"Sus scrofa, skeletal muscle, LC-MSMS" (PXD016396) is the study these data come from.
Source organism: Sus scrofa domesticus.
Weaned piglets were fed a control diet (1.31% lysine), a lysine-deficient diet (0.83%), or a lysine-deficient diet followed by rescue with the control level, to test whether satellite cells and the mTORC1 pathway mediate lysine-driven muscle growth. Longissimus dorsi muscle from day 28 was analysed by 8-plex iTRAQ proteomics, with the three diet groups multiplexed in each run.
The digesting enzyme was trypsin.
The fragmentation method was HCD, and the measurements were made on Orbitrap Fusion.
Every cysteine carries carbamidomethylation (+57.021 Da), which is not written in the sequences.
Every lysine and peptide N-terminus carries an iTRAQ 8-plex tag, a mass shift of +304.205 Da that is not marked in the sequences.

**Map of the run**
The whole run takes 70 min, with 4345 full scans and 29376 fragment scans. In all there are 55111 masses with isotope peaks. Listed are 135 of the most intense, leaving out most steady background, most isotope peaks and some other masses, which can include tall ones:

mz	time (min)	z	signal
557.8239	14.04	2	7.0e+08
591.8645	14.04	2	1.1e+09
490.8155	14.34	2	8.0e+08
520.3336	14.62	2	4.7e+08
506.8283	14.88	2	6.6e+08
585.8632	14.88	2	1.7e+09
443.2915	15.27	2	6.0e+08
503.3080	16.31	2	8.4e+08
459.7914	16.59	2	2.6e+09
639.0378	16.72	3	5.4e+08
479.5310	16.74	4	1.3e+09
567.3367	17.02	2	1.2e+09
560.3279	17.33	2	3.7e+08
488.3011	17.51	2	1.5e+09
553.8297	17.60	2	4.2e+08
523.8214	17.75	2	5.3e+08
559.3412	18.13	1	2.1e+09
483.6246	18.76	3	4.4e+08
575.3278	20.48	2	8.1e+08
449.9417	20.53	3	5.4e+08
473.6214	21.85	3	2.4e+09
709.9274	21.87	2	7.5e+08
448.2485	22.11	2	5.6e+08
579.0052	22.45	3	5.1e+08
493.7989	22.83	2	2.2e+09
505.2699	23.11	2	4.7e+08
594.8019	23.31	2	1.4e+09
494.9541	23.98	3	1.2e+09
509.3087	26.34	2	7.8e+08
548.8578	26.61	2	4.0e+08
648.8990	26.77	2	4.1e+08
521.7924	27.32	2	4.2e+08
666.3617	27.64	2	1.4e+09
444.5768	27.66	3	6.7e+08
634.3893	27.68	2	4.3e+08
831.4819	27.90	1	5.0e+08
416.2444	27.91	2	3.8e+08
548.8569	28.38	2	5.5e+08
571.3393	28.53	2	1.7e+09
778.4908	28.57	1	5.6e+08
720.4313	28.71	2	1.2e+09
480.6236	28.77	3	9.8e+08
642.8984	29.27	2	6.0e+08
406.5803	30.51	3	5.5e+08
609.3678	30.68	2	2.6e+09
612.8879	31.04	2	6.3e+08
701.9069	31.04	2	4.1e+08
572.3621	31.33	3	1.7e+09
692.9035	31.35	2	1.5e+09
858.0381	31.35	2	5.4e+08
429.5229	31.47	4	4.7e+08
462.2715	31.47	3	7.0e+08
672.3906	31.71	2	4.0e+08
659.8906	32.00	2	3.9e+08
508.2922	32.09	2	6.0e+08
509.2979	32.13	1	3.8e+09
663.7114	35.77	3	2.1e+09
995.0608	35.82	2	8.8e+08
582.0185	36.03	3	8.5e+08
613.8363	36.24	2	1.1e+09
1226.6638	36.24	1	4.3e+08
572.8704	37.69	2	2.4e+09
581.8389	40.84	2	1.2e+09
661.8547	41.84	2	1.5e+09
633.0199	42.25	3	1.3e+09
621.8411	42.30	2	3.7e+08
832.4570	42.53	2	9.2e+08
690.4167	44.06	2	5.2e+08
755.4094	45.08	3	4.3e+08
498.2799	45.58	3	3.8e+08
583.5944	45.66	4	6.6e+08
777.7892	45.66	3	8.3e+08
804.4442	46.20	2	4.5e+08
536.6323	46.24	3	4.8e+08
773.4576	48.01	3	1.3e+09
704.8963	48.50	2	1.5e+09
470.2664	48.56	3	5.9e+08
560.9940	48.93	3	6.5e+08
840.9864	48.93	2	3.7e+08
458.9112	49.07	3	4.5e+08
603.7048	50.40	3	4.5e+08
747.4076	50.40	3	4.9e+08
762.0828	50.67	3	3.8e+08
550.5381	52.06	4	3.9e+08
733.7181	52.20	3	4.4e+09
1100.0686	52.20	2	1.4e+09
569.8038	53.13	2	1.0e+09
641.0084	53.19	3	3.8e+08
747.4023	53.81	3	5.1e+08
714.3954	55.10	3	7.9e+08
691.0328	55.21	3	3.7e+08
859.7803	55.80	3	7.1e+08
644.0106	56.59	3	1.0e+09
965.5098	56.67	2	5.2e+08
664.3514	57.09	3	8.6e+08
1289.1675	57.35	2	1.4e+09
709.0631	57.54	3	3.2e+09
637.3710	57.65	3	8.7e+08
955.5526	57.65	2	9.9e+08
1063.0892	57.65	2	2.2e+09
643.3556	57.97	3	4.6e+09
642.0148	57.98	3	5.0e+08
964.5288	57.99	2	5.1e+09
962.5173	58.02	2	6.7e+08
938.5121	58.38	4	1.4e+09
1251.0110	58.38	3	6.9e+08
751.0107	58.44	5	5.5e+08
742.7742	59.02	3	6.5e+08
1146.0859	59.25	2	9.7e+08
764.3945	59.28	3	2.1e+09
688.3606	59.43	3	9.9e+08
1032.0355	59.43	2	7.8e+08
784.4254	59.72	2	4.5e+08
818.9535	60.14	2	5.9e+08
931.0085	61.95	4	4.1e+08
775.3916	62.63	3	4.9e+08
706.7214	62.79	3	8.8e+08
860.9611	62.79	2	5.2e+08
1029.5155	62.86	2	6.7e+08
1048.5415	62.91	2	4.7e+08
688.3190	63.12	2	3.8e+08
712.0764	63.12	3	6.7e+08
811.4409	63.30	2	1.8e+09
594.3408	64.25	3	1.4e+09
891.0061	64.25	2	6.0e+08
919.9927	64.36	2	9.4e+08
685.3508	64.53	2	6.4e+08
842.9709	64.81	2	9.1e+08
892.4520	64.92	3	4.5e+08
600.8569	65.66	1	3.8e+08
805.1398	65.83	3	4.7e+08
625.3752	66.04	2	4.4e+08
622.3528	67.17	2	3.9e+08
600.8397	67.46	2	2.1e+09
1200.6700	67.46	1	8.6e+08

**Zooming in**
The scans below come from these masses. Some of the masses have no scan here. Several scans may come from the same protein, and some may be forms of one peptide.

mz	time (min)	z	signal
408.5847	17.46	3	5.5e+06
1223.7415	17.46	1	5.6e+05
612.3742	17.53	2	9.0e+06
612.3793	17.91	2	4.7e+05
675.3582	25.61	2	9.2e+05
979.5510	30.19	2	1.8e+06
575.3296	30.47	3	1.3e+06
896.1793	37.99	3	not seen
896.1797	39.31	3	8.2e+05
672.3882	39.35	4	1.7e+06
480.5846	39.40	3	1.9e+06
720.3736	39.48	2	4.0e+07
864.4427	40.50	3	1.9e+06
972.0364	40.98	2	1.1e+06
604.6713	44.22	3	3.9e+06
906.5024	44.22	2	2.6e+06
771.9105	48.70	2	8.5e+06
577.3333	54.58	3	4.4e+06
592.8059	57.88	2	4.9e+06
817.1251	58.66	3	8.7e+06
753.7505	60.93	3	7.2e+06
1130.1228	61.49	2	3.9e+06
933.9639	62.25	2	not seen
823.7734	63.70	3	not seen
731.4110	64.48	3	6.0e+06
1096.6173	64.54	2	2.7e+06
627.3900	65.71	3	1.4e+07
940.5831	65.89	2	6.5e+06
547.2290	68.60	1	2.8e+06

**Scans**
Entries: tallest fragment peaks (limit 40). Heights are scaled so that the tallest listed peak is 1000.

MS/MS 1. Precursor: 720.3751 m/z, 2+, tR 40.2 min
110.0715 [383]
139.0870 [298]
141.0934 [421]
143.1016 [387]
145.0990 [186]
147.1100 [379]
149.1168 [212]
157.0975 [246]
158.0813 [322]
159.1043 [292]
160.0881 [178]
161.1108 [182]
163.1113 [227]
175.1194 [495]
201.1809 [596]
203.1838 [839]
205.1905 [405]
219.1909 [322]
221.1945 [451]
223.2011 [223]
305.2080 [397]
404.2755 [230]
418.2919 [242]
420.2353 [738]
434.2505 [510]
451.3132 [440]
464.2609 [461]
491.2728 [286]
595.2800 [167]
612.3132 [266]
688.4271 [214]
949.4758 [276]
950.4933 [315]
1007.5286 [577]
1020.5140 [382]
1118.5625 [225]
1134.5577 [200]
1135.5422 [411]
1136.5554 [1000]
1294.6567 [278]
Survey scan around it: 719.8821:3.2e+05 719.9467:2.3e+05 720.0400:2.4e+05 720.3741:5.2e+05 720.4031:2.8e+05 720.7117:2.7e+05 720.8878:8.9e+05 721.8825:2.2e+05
Plausible peptides: {"DAPSSVDAAFR": 0.99}
Peaks accounted for:
y1	175.1194
y4	464.2609
y9	949.4758
y10	1020.5140
b1	420.2353
b2	491.2728
b9	1118.5625

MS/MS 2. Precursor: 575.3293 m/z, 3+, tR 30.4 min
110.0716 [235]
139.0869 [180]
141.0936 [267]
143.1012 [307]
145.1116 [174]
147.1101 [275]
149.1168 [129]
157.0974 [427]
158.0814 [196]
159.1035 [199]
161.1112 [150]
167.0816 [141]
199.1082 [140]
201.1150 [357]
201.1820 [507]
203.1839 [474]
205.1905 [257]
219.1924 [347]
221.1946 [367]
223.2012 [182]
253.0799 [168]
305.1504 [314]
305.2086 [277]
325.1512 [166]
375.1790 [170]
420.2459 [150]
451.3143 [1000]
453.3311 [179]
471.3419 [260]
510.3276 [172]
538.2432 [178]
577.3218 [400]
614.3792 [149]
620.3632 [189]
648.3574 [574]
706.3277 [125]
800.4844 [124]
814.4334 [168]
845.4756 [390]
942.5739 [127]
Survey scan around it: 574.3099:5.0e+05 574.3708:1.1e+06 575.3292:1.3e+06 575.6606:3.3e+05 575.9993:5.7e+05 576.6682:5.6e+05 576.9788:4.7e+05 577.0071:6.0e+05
Plausible peptides: {"GSAGAPSVENVK": 0.90}
Peaks accounted for:
y1	451.3143
b4	577.3218
b5	648.3574
b7-H2O	814.4334
a5	620.3632

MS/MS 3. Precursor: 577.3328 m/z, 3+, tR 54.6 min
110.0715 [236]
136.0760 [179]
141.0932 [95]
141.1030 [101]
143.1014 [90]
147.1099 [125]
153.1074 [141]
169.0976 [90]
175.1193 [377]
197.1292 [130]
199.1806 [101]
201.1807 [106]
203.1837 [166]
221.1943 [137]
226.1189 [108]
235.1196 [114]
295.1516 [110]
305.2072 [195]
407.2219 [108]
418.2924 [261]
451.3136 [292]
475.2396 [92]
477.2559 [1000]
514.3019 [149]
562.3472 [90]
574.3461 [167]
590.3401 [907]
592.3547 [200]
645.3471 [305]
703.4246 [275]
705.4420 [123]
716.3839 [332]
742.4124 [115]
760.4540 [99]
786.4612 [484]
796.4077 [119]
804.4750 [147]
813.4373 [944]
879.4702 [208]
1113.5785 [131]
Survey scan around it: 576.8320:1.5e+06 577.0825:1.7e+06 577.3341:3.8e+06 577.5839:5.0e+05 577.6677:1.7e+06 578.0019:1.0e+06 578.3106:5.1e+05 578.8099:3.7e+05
Plausible peptides: {"GDLITLPAGIYHR": 0.99}
Peaks accounted for:
y1	175.1193
y3	475.2396
y5	645.3471
y6	716.3839
y7	813.4373
y7++	407.2219
b2	477.2559
b3	590.3401
b4	703.4246
b5	804.4750
y2-NH3	295.1516
y7-NH3	796.4077
b5-H2O	786.4612
a3	562.3472
int. PA-CO	141.1030
int. PA	169.0976
int. PAG	226.1189
imm(H)	110.0715
imm(Y)	136.0760

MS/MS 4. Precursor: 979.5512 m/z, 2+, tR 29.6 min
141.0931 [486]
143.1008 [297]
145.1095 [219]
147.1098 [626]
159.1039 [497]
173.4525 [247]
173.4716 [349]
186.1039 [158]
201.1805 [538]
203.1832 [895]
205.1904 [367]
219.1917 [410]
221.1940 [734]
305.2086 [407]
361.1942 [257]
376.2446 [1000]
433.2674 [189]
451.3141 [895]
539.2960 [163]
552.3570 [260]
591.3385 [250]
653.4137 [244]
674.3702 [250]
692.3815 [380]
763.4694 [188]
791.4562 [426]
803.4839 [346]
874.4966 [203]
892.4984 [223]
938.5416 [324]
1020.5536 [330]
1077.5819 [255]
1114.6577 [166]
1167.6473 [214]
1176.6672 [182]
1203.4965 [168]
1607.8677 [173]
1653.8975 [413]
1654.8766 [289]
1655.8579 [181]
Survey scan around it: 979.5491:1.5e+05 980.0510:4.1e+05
Plausible peptides: {"AGGTTVTQGVETTK": 0.99}
Peaks accounted for:
y1	451.3141
y2	552.3570
y3	653.4137
y6	938.5416
y8	1167.6473
b1	376.2446
b2	433.2674
b4	591.3385
b5	692.3815
b6	791.4562
b7	892.4984
b8	1020.5536
b9	1077.5819
b10	1176.6672
b5-H2O	674.3702
b7-H2O	874.4966
tag ion	305.2086

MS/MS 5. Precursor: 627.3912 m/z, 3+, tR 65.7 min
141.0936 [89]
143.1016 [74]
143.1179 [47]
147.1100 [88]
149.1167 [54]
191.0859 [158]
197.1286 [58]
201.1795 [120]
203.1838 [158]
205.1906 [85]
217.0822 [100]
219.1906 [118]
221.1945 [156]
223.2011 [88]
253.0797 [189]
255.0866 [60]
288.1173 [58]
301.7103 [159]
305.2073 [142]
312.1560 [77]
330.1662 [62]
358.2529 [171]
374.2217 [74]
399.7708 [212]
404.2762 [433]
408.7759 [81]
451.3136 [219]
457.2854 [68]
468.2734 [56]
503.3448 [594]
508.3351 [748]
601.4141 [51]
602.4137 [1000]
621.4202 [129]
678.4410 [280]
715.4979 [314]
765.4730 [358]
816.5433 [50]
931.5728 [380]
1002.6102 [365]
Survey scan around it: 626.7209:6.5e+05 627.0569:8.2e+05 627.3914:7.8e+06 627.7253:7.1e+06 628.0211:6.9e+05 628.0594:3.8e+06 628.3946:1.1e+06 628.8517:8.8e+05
Plausible peptides: {"VVVITDAISGLGK": 0.99}
Peaks accounted for:
y1	451.3136
y2	508.3351
y3	621.4202
y4	678.4410
y5	765.4730
b1	404.2762
b2	503.3448
b3	602.4137
b4	715.4979
b5	816.5433
b6	931.5728
b7	1002.6102
int. TD	217.0822
int. TDA	288.1173
int. ITD-H2O	312.1560
int. ITD	330.1662

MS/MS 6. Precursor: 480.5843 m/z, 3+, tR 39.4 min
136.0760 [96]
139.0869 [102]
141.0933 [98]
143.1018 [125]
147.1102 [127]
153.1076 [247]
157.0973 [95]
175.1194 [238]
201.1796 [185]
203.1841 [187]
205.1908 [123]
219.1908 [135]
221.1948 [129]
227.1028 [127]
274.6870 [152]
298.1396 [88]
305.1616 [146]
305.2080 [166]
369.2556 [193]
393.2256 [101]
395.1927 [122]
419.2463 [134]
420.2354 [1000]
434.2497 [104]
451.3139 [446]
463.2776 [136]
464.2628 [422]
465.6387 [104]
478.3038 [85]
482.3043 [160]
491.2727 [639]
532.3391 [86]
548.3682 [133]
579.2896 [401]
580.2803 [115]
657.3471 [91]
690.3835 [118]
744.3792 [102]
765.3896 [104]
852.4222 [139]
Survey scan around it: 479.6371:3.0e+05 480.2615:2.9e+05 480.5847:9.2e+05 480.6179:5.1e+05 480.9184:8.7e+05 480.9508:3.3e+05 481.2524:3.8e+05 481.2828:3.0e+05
The same neutral mass as scan 1, at another charge. The peaks in common include that scan's b1, b2, y1 and y4.
Plausible peptides: {"DAPSSVDAAFR": 0.99}
Peaks accounted for:
y1	175.1194
y3	393.2256
y4	464.2628
y5	579.2896
y7	765.3896
y8	852.4222
b1	420.2354
b2	491.2727
y2-NH3	305.1616
b4-H2O	657.3471
b5-H2O	744.3792
a2	463.2776

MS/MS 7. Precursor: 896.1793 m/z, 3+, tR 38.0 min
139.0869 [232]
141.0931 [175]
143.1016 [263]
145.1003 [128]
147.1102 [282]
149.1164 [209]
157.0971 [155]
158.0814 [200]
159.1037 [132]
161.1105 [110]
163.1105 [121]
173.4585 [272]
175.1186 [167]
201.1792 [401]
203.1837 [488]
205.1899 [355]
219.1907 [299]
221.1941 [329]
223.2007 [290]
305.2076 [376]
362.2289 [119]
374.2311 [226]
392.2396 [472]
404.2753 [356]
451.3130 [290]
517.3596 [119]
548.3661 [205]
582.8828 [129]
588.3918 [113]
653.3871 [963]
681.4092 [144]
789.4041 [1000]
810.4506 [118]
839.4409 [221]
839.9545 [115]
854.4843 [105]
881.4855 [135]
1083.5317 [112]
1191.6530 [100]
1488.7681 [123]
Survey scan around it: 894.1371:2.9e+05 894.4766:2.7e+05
Plausible peptides: {"VLASGKPAESSAVAETEK": 0.90}
Peaks accounted for:
y1	451.3130
y3	681.4092
y4	810.4506
y5	881.4855
b1	404.2753
b2	517.3596
b3	588.3918
b6++	582.8828

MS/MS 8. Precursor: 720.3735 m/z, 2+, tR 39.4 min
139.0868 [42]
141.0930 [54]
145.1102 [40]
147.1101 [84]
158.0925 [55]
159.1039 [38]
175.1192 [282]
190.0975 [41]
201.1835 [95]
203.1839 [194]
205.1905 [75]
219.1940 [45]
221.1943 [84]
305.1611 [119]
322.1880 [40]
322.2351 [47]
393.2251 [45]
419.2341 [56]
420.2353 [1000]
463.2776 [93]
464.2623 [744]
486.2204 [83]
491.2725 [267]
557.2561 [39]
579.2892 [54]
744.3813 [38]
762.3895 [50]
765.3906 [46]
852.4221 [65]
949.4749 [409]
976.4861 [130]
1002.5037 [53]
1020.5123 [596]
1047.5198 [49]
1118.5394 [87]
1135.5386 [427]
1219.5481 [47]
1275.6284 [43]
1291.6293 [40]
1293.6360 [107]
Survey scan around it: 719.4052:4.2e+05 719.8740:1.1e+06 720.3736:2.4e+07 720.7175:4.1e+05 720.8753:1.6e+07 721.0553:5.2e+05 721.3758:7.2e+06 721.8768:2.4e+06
The same neutral mass as scan 6, at another charge and at about the same time. Shared peaks include scan 6's b1, b2, y1, y3, y4, y5, y7 and y8.
Plausible peptides: {"DAPSSVDAAFR": 0.99}
Peaks accounted for:
y1	175.1192
y2	322.1880
y3	393.2251
y4	464.2623
y5	579.2892
y7	765.3906
y8	852.4221
y9	949.4749
y10	1020.5123
b1	420.2353
b2	491.2725
b5	762.3895
b7	976.4861
b8	1047.5198
y1-NH3	158.0925
y2-NH3	305.1611
y10-H2O	1002.5037
b5-H2O	744.3813
a2	463.2776
int. PSSVD	486.2204
int. PSSVDA	557.2561

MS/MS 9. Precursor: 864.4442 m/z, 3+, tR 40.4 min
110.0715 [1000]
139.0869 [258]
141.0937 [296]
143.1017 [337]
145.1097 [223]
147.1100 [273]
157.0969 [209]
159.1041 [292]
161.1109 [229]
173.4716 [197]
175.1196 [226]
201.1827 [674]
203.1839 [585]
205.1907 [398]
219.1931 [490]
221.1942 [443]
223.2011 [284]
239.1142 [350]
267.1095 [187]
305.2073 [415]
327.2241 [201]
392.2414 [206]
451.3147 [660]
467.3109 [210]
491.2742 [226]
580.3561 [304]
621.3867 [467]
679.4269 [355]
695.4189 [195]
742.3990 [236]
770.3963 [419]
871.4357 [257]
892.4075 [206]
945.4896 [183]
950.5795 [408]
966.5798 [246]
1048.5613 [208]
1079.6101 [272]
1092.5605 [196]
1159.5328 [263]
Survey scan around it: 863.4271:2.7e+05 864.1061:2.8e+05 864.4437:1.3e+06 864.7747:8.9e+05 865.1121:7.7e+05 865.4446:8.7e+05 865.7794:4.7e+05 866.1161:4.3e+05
Plausible peptides: {"SSSGFTCQVTH(ox)EGTIVEK": 0.70}
Peaks accounted for:
y1	451.3147
y2	580.3561
y3	679.4269
y6	950.5795
y7	1079.6101
b1	392.2414
b5	770.3963
b6	871.4357
b8	1159.5328
a5	742.3990
imm(H)	110.0715

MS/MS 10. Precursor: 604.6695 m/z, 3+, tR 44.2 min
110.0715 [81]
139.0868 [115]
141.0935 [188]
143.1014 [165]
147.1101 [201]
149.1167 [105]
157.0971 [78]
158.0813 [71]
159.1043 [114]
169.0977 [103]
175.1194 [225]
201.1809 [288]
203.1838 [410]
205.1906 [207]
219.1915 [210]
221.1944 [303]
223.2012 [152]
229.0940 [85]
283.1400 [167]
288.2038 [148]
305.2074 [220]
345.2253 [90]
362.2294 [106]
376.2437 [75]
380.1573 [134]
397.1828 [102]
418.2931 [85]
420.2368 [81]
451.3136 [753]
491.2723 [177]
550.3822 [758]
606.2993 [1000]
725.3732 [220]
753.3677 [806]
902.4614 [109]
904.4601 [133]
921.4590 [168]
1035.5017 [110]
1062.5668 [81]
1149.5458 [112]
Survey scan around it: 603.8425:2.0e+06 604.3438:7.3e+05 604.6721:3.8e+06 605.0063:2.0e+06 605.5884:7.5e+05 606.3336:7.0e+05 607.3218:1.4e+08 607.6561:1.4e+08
Plausible peptides: {"GEDFPANNIVK": 0.99}
Peaks accounted for:
y1	451.3136
y2	550.3822
b1	362.2294
b2	491.2723
b3	606.2993
b4	753.3677
b6	921.4590
b7	1035.5017
b8	1149.5458
a4	725.3732
int. PA	169.0977
int. PAN	283.1400
int. PANN	397.1828

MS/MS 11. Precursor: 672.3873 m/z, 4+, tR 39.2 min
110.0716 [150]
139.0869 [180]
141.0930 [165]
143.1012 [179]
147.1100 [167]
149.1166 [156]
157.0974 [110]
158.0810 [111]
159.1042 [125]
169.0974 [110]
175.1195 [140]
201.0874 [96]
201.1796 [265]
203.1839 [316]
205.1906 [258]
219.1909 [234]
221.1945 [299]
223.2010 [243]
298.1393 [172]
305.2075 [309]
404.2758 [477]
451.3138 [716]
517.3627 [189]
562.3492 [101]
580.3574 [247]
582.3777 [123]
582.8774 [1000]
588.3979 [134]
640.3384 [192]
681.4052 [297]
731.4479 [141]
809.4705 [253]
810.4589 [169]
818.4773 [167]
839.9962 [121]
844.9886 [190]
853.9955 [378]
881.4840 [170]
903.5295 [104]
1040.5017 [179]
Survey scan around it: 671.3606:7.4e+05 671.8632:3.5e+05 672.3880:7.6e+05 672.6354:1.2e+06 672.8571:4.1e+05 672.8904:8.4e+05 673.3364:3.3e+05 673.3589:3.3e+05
The same neutral mass as scan 7, at another charge. Recurring here: scan 7's b1, b2, b3, b6++, y1, y3 and y5.
Plausible peptides: {"VLASGKPAESSAVAETEK": 0.99}
Peaks accounted for:
y1	451.3138
y2	580.3574
y3	681.4052
y5	881.4840
b1	404.2758
b2	517.3627
b3	588.3979
b6++	582.8774
b9++	731.4479
b11++	818.4773
b12++	853.9955
b13++	903.5295
y2-H2O	562.3492
b11-H2O++	809.4705
b12-H2O++	844.9886
int. PA	169.0974
int. AE	201.0874
int. PAE	298.1393

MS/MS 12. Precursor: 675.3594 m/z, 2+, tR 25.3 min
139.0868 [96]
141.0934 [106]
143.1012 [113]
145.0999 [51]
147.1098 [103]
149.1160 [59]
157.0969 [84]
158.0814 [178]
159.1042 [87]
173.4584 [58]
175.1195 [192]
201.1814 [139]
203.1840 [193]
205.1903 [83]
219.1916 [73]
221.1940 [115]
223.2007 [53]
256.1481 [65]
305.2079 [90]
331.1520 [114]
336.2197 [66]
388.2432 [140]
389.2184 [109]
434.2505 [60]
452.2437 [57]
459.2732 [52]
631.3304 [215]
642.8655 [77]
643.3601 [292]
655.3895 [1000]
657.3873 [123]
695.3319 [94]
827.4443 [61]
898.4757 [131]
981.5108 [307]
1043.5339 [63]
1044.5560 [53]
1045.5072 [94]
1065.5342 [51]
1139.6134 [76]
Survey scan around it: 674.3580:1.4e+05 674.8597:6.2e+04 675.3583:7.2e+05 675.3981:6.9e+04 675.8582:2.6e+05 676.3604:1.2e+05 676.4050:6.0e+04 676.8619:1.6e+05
Plausible peptides: {"M(ox)AGDPVANVR": 0.99}
Peaks accounted for:
y1	175.1195
y4	459.2732
y6	655.3895
y8	827.4443
y9	898.4757
b1	452.2437
b4	695.3319
prec-CH4SO++	643.3601

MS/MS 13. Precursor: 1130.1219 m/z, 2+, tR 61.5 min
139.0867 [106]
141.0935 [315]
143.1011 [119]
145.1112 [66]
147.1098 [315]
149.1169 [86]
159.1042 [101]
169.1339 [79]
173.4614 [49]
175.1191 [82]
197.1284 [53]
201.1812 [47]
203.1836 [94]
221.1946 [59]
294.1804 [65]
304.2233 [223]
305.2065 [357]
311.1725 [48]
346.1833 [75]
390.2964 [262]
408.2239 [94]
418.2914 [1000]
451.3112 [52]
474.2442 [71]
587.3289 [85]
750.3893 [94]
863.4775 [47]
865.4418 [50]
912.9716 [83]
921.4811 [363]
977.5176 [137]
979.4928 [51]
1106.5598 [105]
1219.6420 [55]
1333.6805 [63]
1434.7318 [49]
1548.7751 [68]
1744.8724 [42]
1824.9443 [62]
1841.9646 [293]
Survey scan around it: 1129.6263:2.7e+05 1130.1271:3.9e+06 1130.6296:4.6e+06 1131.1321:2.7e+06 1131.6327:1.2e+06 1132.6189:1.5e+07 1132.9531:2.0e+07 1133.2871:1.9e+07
Plausible peptides: {"IPPVNTNLENLYLQGNR": 0.99}
Peaks accounted for:
y1	175.1191
y3	346.1833
y4	474.2442
y5	587.3289
y6	750.3893
y7	863.4775
y8	977.5176
y9	1106.5598
y10	1219.6420
y11	1333.6805
y12	1434.7318
y13	1548.7751
y16	1841.9646
y16++	921.4811
b1	418.2914
y16-NH3	1824.9443
y16-NH3++	912.9716
a1	390.2964
int. PV-CO	169.1339
int. PV	197.1284
int. PPV	294.1804
int. PVN	311.1725
int. PPVN	408.2239

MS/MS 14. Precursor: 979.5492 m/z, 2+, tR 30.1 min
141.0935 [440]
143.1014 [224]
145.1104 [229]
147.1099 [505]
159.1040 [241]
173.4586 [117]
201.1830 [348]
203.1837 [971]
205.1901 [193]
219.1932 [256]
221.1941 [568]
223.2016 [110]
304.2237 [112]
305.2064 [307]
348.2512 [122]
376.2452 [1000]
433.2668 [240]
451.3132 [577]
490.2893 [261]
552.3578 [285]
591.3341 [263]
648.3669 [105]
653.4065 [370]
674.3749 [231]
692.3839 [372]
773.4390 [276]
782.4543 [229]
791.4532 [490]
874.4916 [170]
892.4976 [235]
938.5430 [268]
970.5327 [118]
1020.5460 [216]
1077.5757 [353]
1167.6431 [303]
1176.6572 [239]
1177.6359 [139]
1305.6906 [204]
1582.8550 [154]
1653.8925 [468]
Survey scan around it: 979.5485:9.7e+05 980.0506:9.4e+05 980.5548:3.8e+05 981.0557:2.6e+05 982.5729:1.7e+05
Same precursor as scan 4 and at about the same time. The peaks in common include that scan's b8, b9, b10, y1, y2, y3, y6 and y8.
Plausible peptides: {"AGGTTVTQGVETTK": 0.99}
Peaks accounted for:
y1	451.3132
y2	552.3578
y3	653.4065
y4	782.4543
y6	938.5430
y8	1167.6431
y13	1582.8550
b1	376.2452
b2	433.2668
b3	490.2893
b4	591.3341
b5	692.3839
b6	791.4532
b7	892.4976
b8	1020.5460
b9	1077.5757
b10	1176.6572
b11	1305.6906
b5-H2O	674.3749
b6-H2O	773.4390
b7-H2O	874.4916
a1	348.2512
prec-H2O++	970.5327

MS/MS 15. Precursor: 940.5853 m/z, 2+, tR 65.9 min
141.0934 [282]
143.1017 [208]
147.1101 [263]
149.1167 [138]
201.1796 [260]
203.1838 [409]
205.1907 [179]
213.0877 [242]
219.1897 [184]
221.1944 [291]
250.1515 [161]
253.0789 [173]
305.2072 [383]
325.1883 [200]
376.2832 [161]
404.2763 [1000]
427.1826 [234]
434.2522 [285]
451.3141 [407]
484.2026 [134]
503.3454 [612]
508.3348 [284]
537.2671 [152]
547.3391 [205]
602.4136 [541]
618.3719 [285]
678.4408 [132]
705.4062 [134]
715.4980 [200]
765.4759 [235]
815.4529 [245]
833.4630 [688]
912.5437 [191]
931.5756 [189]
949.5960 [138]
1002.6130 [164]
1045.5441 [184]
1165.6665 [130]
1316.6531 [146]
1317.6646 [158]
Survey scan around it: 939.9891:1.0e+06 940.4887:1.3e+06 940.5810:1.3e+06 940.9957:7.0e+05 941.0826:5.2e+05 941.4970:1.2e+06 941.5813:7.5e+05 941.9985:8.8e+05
The same neutral mass as scan 5, at another charge and at about the same time. Shared peaks include that scan's b3, b4, b6, b7, y1, y2, y4 and y5.
Plausible peptides: {"VVVITDAISGLGK": 0.99}
Peaks accounted for:
y1	451.3141
y2	508.3348
y4	678.4408
y5	765.4759
y7	949.5960
y9	1165.6665
b1	404.2763
b2	503.3454
b3	602.4136
b4	715.4980
b6	931.5756
b7	1002.6130
a1	376.2832

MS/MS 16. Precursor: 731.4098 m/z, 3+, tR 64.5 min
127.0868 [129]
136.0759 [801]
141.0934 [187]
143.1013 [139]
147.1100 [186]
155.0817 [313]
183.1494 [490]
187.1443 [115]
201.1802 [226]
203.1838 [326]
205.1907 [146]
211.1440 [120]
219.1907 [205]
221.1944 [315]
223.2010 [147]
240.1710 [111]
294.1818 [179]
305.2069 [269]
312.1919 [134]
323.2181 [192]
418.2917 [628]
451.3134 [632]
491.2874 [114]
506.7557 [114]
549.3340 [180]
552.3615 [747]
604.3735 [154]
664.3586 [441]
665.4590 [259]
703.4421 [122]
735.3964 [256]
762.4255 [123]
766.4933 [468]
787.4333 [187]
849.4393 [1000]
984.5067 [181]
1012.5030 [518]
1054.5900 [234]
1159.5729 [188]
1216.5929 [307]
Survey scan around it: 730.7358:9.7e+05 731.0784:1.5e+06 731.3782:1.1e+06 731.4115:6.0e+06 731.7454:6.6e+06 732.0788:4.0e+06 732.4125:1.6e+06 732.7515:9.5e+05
Plausible peptides: {"IMDANYFGPITLTK": 0.99}
Peaks accounted for:
y1	451.3134
y2	552.3615
y4	766.4933
b1	418.2917
b2	549.3340
b3	664.3586
b4	735.3964
b5	849.4393
b6	1012.5030
b7	1159.5729
b8	1216.5929
a6	984.5067
int. GP-CO	127.0868
int. GP	155.0817
int. PI-CO	183.1494
int. PI	211.1440
int. PIT-H2O	294.1818
int. PIT	312.1919
imm(Y)	136.0759

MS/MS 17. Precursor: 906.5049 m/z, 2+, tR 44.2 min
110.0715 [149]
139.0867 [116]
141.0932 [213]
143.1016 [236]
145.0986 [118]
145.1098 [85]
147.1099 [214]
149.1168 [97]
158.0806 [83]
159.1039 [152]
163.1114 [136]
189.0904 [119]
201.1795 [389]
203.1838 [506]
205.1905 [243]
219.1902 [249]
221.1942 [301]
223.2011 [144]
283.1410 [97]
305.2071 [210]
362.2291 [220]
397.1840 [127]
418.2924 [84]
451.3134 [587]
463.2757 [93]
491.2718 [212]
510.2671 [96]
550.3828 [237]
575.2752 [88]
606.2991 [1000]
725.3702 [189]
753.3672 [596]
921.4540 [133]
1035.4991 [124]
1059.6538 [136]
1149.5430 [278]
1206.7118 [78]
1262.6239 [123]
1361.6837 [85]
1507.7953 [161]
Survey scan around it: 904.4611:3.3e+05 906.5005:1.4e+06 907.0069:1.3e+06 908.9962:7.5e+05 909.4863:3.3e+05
Same neutral mass as scan 10, at another charge and at about the same time. Recurring here: scan 10's b2, b3, b4, b6, b7, b8, y1 and y2.
Plausible peptides: {"GEDFPANNIVK": 0.99}
Peaks accounted for:
y1	451.3134
y2	550.3828
y7	1059.6538
y8	1206.7118
b1	362.2291
b2	491.2718
b3	606.2991
b4	753.3672
b6	921.4540
b7	1035.4991
b8	1149.5430
b9	1262.6239
b10	1361.6837
a2	463.2757
a4	725.3702
int. PANNI	510.2671

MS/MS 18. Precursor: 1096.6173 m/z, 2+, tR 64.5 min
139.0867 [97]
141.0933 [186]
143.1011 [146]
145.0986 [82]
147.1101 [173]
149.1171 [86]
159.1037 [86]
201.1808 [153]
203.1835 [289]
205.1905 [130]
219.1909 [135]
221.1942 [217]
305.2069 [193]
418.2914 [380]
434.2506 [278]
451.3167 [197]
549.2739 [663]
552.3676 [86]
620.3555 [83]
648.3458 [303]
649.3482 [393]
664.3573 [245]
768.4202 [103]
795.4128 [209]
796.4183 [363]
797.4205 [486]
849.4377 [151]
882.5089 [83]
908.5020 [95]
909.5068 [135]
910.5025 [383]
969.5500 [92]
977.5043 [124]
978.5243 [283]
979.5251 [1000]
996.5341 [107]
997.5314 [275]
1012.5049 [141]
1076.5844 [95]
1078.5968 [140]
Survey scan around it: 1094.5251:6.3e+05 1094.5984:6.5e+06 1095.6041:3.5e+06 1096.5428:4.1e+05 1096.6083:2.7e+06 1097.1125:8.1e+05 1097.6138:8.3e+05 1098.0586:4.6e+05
Same neutral mass as scan 16, at another charge and at about the same time. Shared peaks include scan 16's b1, b3, b5, b6, y1 and y2.
Plausible peptides: {"IMDANYFGPITLTK": 0.90}
Peaks accounted for:
y1	451.3167
y2	552.3676
b1	418.2914
b3	664.3573
b5	849.4377
b6	1012.5049

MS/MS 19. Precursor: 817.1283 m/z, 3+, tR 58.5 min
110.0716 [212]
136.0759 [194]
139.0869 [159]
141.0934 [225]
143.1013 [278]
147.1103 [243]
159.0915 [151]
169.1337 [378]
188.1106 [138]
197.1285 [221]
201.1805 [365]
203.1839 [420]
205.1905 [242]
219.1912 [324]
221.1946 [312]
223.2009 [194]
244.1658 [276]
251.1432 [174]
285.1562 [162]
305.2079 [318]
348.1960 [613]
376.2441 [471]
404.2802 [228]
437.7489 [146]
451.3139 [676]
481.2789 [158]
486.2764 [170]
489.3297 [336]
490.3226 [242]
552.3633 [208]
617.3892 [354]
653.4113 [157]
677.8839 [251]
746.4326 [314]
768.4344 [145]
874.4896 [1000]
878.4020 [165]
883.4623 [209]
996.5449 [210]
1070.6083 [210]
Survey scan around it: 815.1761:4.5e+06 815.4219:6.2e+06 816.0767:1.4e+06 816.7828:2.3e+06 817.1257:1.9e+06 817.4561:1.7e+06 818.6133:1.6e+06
Plausible peptides: {"ALQEQPVVNAVIDDTTK": 0.99}
Peaks accounted for:
y1	451.3139
y2	552.3633
y3	653.4113
y4	768.4344
y5	883.4623
y6	996.5449
b1	376.2441
b2	489.3297
b3	617.3892
b4	746.4326
b5	874.4896
b7	1070.6083
int. VNA	285.1562

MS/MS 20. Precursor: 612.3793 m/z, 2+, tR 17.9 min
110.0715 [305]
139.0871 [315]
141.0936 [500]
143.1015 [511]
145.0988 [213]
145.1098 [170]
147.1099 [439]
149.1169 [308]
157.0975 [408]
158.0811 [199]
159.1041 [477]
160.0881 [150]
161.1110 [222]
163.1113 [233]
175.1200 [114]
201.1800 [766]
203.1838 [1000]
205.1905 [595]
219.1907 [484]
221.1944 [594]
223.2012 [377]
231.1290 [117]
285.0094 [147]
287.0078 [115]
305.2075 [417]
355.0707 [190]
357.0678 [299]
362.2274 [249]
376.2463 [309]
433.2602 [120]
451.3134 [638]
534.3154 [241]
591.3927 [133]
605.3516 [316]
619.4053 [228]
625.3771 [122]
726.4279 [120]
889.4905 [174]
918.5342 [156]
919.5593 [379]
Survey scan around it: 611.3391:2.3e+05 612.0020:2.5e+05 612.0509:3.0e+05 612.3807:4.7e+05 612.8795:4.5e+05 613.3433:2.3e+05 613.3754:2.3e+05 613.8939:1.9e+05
Plausible peptides: {"TGAAPAK": 0.85}
Peaks accounted for:
y1	451.3134
y3	619.4053
b3	534.3154
b4	605.3516

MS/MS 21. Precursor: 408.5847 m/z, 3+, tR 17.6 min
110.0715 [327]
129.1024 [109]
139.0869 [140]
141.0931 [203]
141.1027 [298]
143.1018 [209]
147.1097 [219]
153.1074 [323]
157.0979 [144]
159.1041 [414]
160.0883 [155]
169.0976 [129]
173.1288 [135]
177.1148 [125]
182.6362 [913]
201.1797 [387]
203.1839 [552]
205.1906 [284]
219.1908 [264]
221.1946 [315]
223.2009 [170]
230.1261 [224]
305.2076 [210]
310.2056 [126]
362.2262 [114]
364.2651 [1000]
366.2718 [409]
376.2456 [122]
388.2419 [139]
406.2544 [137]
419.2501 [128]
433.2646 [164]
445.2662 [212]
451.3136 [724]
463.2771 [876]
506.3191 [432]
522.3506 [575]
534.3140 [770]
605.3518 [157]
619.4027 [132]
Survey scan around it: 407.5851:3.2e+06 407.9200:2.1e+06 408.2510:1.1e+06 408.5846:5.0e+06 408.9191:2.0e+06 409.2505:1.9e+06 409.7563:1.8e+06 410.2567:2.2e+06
Same neutral mass as scan 20, at another charge and at about the same time. The peaks in common include that scan's b3, b4, y1 and y3.
Plausible peptides: {"TGAAPAK": 0.90}
Peaks accounted for:
y1	451.3136
y2	522.3506
y3	619.4027
y3++	310.2056
b1	406.2544
b2	463.2771
b3	534.3140
b4	605.3518
b2-H2O	445.2662
a3	506.3191
tag ion	305.2076

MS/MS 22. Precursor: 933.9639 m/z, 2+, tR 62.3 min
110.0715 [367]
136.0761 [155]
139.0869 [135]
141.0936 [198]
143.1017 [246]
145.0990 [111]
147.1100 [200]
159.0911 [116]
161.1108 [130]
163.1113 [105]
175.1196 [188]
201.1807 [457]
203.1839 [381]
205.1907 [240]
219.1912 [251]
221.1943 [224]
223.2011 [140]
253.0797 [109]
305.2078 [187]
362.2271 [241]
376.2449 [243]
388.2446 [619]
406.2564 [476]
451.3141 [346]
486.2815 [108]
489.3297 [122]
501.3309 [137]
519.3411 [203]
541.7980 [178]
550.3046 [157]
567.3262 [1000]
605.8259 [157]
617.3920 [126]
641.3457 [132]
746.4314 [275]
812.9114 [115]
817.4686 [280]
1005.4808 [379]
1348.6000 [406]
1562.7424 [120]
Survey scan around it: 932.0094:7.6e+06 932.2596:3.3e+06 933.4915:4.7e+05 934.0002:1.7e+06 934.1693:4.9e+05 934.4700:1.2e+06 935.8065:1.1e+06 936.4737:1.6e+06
Plausible peptides: {"TIPMDGNFFTYTR": 0.90}
Peaks accounted for:
y1	175.1196
y8	1005.4808
y11	1348.6000
b1	406.2564
b2	519.3411
b2-H2O	501.3309
imm(Y)	136.0761

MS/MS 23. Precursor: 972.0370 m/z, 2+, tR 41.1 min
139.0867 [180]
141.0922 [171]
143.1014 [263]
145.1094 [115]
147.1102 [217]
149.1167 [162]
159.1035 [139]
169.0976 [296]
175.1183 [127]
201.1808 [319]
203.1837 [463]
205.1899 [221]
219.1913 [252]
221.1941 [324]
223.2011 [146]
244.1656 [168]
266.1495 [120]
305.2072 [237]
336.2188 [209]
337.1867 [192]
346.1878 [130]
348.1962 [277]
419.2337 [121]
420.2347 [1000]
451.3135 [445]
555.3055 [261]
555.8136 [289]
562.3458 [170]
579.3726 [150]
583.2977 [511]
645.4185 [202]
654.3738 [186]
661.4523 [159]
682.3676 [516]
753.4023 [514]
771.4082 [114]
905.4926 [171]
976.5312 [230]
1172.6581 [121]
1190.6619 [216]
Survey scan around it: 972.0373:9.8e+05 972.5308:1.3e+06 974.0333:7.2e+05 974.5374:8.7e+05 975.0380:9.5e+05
Plausible peptides: {"DYVAPTANLDQK": 0.99}
Peaks accounted for:
y1	451.3135
y2	579.3726
y8	1190.6619
b1	420.2347
b2	583.2977
b3	682.3676
b4	753.4023
y2-NH3	562.3458
y8-H2O	1172.6581
a2	555.3055
a3	654.3738
int. AP	169.0976

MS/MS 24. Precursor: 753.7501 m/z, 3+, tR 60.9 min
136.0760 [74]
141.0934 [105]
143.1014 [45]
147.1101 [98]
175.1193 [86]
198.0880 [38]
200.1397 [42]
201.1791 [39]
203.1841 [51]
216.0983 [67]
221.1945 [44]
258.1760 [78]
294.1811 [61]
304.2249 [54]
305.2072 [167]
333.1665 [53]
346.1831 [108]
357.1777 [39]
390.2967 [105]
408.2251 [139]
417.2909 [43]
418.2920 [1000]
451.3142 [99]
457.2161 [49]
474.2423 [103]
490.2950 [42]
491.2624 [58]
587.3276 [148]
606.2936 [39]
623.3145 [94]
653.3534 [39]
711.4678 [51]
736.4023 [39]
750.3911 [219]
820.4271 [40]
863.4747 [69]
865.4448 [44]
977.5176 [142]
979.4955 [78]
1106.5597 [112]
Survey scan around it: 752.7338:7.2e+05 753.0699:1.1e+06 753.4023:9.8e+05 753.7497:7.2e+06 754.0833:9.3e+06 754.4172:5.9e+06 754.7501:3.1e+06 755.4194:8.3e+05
Same neutral mass as scan 13, at another charge. The peaks in common include that scan's y1, y3, y4, y5, y6, y7, y8 and y9.
Plausible peptides: {"IPPVNTNLENLYLQGNR": 0.99}
Peaks accounted for:
y1	175.1193
y3	346.1831
y4	474.2423
y5	587.3276
y6	750.3911
y7	863.4747
y8	977.5176
y9	1106.5597
b4	711.4678
y4-NH3	457.2161
int. NT-H2O	198.0880
int. NT	216.0983
int. PPV	294.1811
int. NLE	357.1777
int. PPVN	408.2251
int. PPVNTN	623.3145
imm(Y)	136.0760

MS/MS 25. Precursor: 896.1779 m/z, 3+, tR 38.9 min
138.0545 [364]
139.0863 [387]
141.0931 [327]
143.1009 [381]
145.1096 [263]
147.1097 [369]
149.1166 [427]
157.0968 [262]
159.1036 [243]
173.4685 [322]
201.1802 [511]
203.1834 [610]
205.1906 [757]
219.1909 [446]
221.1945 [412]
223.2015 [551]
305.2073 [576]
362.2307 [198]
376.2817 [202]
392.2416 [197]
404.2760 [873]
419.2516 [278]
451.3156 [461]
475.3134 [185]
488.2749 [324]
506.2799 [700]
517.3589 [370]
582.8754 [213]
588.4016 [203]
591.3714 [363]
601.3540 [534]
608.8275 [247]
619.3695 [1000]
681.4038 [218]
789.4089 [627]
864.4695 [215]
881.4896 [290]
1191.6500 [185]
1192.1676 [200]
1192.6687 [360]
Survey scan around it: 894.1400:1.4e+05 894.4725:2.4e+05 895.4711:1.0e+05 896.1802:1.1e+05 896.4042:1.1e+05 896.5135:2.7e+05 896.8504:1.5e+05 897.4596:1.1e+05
The same precursor as scan 7. The peaks in common include scan 7's b1, b2, b3, b6++, y1, y3 and y5.
Plausible peptides: {"VLASGKPAESSAVAETEK": 0.90}
Peaks accounted for:
y1	451.3156
y3	681.4038
y5	881.4896
b1	404.2760
b2	517.3589
b3	588.4016
b6++	582.8754
y5-NH3	864.4695
a1	376.2817

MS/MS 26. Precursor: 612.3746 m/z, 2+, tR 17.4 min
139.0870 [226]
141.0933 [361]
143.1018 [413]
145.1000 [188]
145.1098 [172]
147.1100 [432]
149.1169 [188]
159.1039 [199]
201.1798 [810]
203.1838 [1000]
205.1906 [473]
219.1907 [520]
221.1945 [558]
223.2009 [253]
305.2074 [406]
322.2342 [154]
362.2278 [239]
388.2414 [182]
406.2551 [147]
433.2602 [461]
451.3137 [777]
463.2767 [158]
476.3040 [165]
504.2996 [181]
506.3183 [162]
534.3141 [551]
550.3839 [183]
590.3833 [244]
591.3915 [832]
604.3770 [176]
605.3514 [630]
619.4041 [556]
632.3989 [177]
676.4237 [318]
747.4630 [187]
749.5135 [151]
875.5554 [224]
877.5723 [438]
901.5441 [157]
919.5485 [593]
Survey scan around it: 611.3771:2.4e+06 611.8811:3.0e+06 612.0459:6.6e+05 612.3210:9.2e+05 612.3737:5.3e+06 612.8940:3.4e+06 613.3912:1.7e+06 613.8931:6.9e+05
Same neutral mass as scan 21, at another charge and at about the same time. The peaks in common include that scan's b1, b2, b3, b4, y1 and y3.
Plausible peptides: {"TGAAPAK": 0.98}
Peaks accounted for:
y1	451.3137
y3	619.4041
b1	406.2551
b2	463.2767
b3	534.3141
b4	605.3514
a3	506.3183
tag ion	305.2074

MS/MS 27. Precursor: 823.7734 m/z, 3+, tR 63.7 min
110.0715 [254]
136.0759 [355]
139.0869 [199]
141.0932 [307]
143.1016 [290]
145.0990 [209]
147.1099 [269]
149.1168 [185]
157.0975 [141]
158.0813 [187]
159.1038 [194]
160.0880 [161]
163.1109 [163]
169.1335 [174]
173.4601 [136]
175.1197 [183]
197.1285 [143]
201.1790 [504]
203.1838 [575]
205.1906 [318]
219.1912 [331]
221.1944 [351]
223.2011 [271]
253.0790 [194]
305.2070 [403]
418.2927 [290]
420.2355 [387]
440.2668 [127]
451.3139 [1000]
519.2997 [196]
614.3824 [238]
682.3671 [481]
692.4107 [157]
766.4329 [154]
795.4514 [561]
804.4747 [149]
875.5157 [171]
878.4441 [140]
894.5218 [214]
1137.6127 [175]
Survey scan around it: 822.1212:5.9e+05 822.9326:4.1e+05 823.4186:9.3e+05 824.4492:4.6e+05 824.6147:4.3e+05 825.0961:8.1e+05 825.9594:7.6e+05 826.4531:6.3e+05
Plausible peptides: {"DVYIVQDLM(ox)ETDLYK": 0.99}
Peaks accounted for:
y1	451.3139
y2	614.3824
b1	420.2355
b2	519.2997
b3	682.3671
b4	795.4514
b5	894.5218
b7	1137.6127
imm(Y)	136.0759

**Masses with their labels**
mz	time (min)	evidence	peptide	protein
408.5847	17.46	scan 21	TGAAPAK	DLST
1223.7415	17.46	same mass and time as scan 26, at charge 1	TGAAPAK	DLST
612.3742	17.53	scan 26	TGAAPAK	DLST
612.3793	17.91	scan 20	TGAAPAK	DLST
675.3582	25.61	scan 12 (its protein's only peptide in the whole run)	M(ox)AGDPVANVR	PPP2R1A (rests on one peptide)
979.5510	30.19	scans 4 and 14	AGGTTVTQGVETTK	Ig lambda chain C region (P01846)
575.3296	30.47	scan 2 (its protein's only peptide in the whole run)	GSAGAPSVENVK	PPM1A (rests on one peptide)
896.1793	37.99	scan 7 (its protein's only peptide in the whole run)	VLASGKPAESSAVAETEK	NDUFA7 (rests on one peptide)
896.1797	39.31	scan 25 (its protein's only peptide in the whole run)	VLASGKPAESSAVAETEK	NDUFA7 (rests on one peptide)
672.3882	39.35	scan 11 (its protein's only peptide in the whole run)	VLASGKPAESSAVAETEK	NDUFA7 (rests on one peptide)
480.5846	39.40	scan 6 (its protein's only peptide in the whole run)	DAPSSVDAAFR	HPX (rests on one peptide)
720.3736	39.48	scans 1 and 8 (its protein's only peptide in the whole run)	DAPSSVDAAFR	HPX (rests on one peptide)
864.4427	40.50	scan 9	SSSGFTCQVTH(ox)EGTIVEK (uncertain)	Ig lambda chain C region (P01846), if the peptide is right
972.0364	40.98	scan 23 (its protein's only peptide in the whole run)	DYVAPTANLDQK	SND1 (rests on one peptide)
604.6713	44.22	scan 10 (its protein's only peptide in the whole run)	GEDFPANNIVK	Translocon-associated protein subunit alpha (A0A480PKZ1) (rests on one peptide)
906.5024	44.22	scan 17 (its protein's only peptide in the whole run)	GEDFPANNIVK	Translocon-associated protein subunit alpha (A0A480PKZ1) (rests on one peptide)
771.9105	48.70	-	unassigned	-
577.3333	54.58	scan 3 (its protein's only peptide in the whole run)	GDLITLPAGIYHR	RNASEH1 (rests on one peptide)
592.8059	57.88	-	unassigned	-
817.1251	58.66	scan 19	ALQEQPVVNAVIDDTTK	DLST
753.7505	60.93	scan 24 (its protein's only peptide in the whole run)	IPPVNTNLENLYLQGNR	Fibromodulin (A0A480MI09) (rests on one peptide)
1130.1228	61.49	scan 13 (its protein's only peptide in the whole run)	IPPVNTNLENLYLQGNR	Fibromodulin (A0A480MI09) (rests on one peptide)
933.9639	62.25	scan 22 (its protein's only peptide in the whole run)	TIPMDGNFFTYTR	Aldehyde dehydrogenase 1A1 (A0A8D1TNV3) (rests on one peptide)
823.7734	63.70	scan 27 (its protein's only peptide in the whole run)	DVYIVQDLM(ox)ETDLYK	Mitogen-activated protein kinase (A0A4X1V284) (rests on one peptide)
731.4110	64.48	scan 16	IMDANYFGPITLTK	DHRS7C
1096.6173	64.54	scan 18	IMDANYFGPITLTK	DHRS7C
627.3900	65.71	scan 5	VVVITDAISGLGK	DHRS7C
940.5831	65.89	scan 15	VVVITDAISGLGK	DHRS7C
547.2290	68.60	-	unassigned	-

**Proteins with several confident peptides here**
- Scans 5, 15, 16 and 18: 2 peptides of Dehydrogenase/reductase SDR family member 7C (DHRS7C, A0A8W4FF55). These scans cover residues 49-61 and 156-169 of its 321 residues.
- Scans 19, 20, 21 and 26: 2 peptides of Dihydrolipoyllysine-residue succinyltransferase component of 2-oxoglutarate dehydrogenase complex, mitochondrial (DLST, Q9N0F1). These scans cover residues 147-153 and 293-309 of its 455 residues.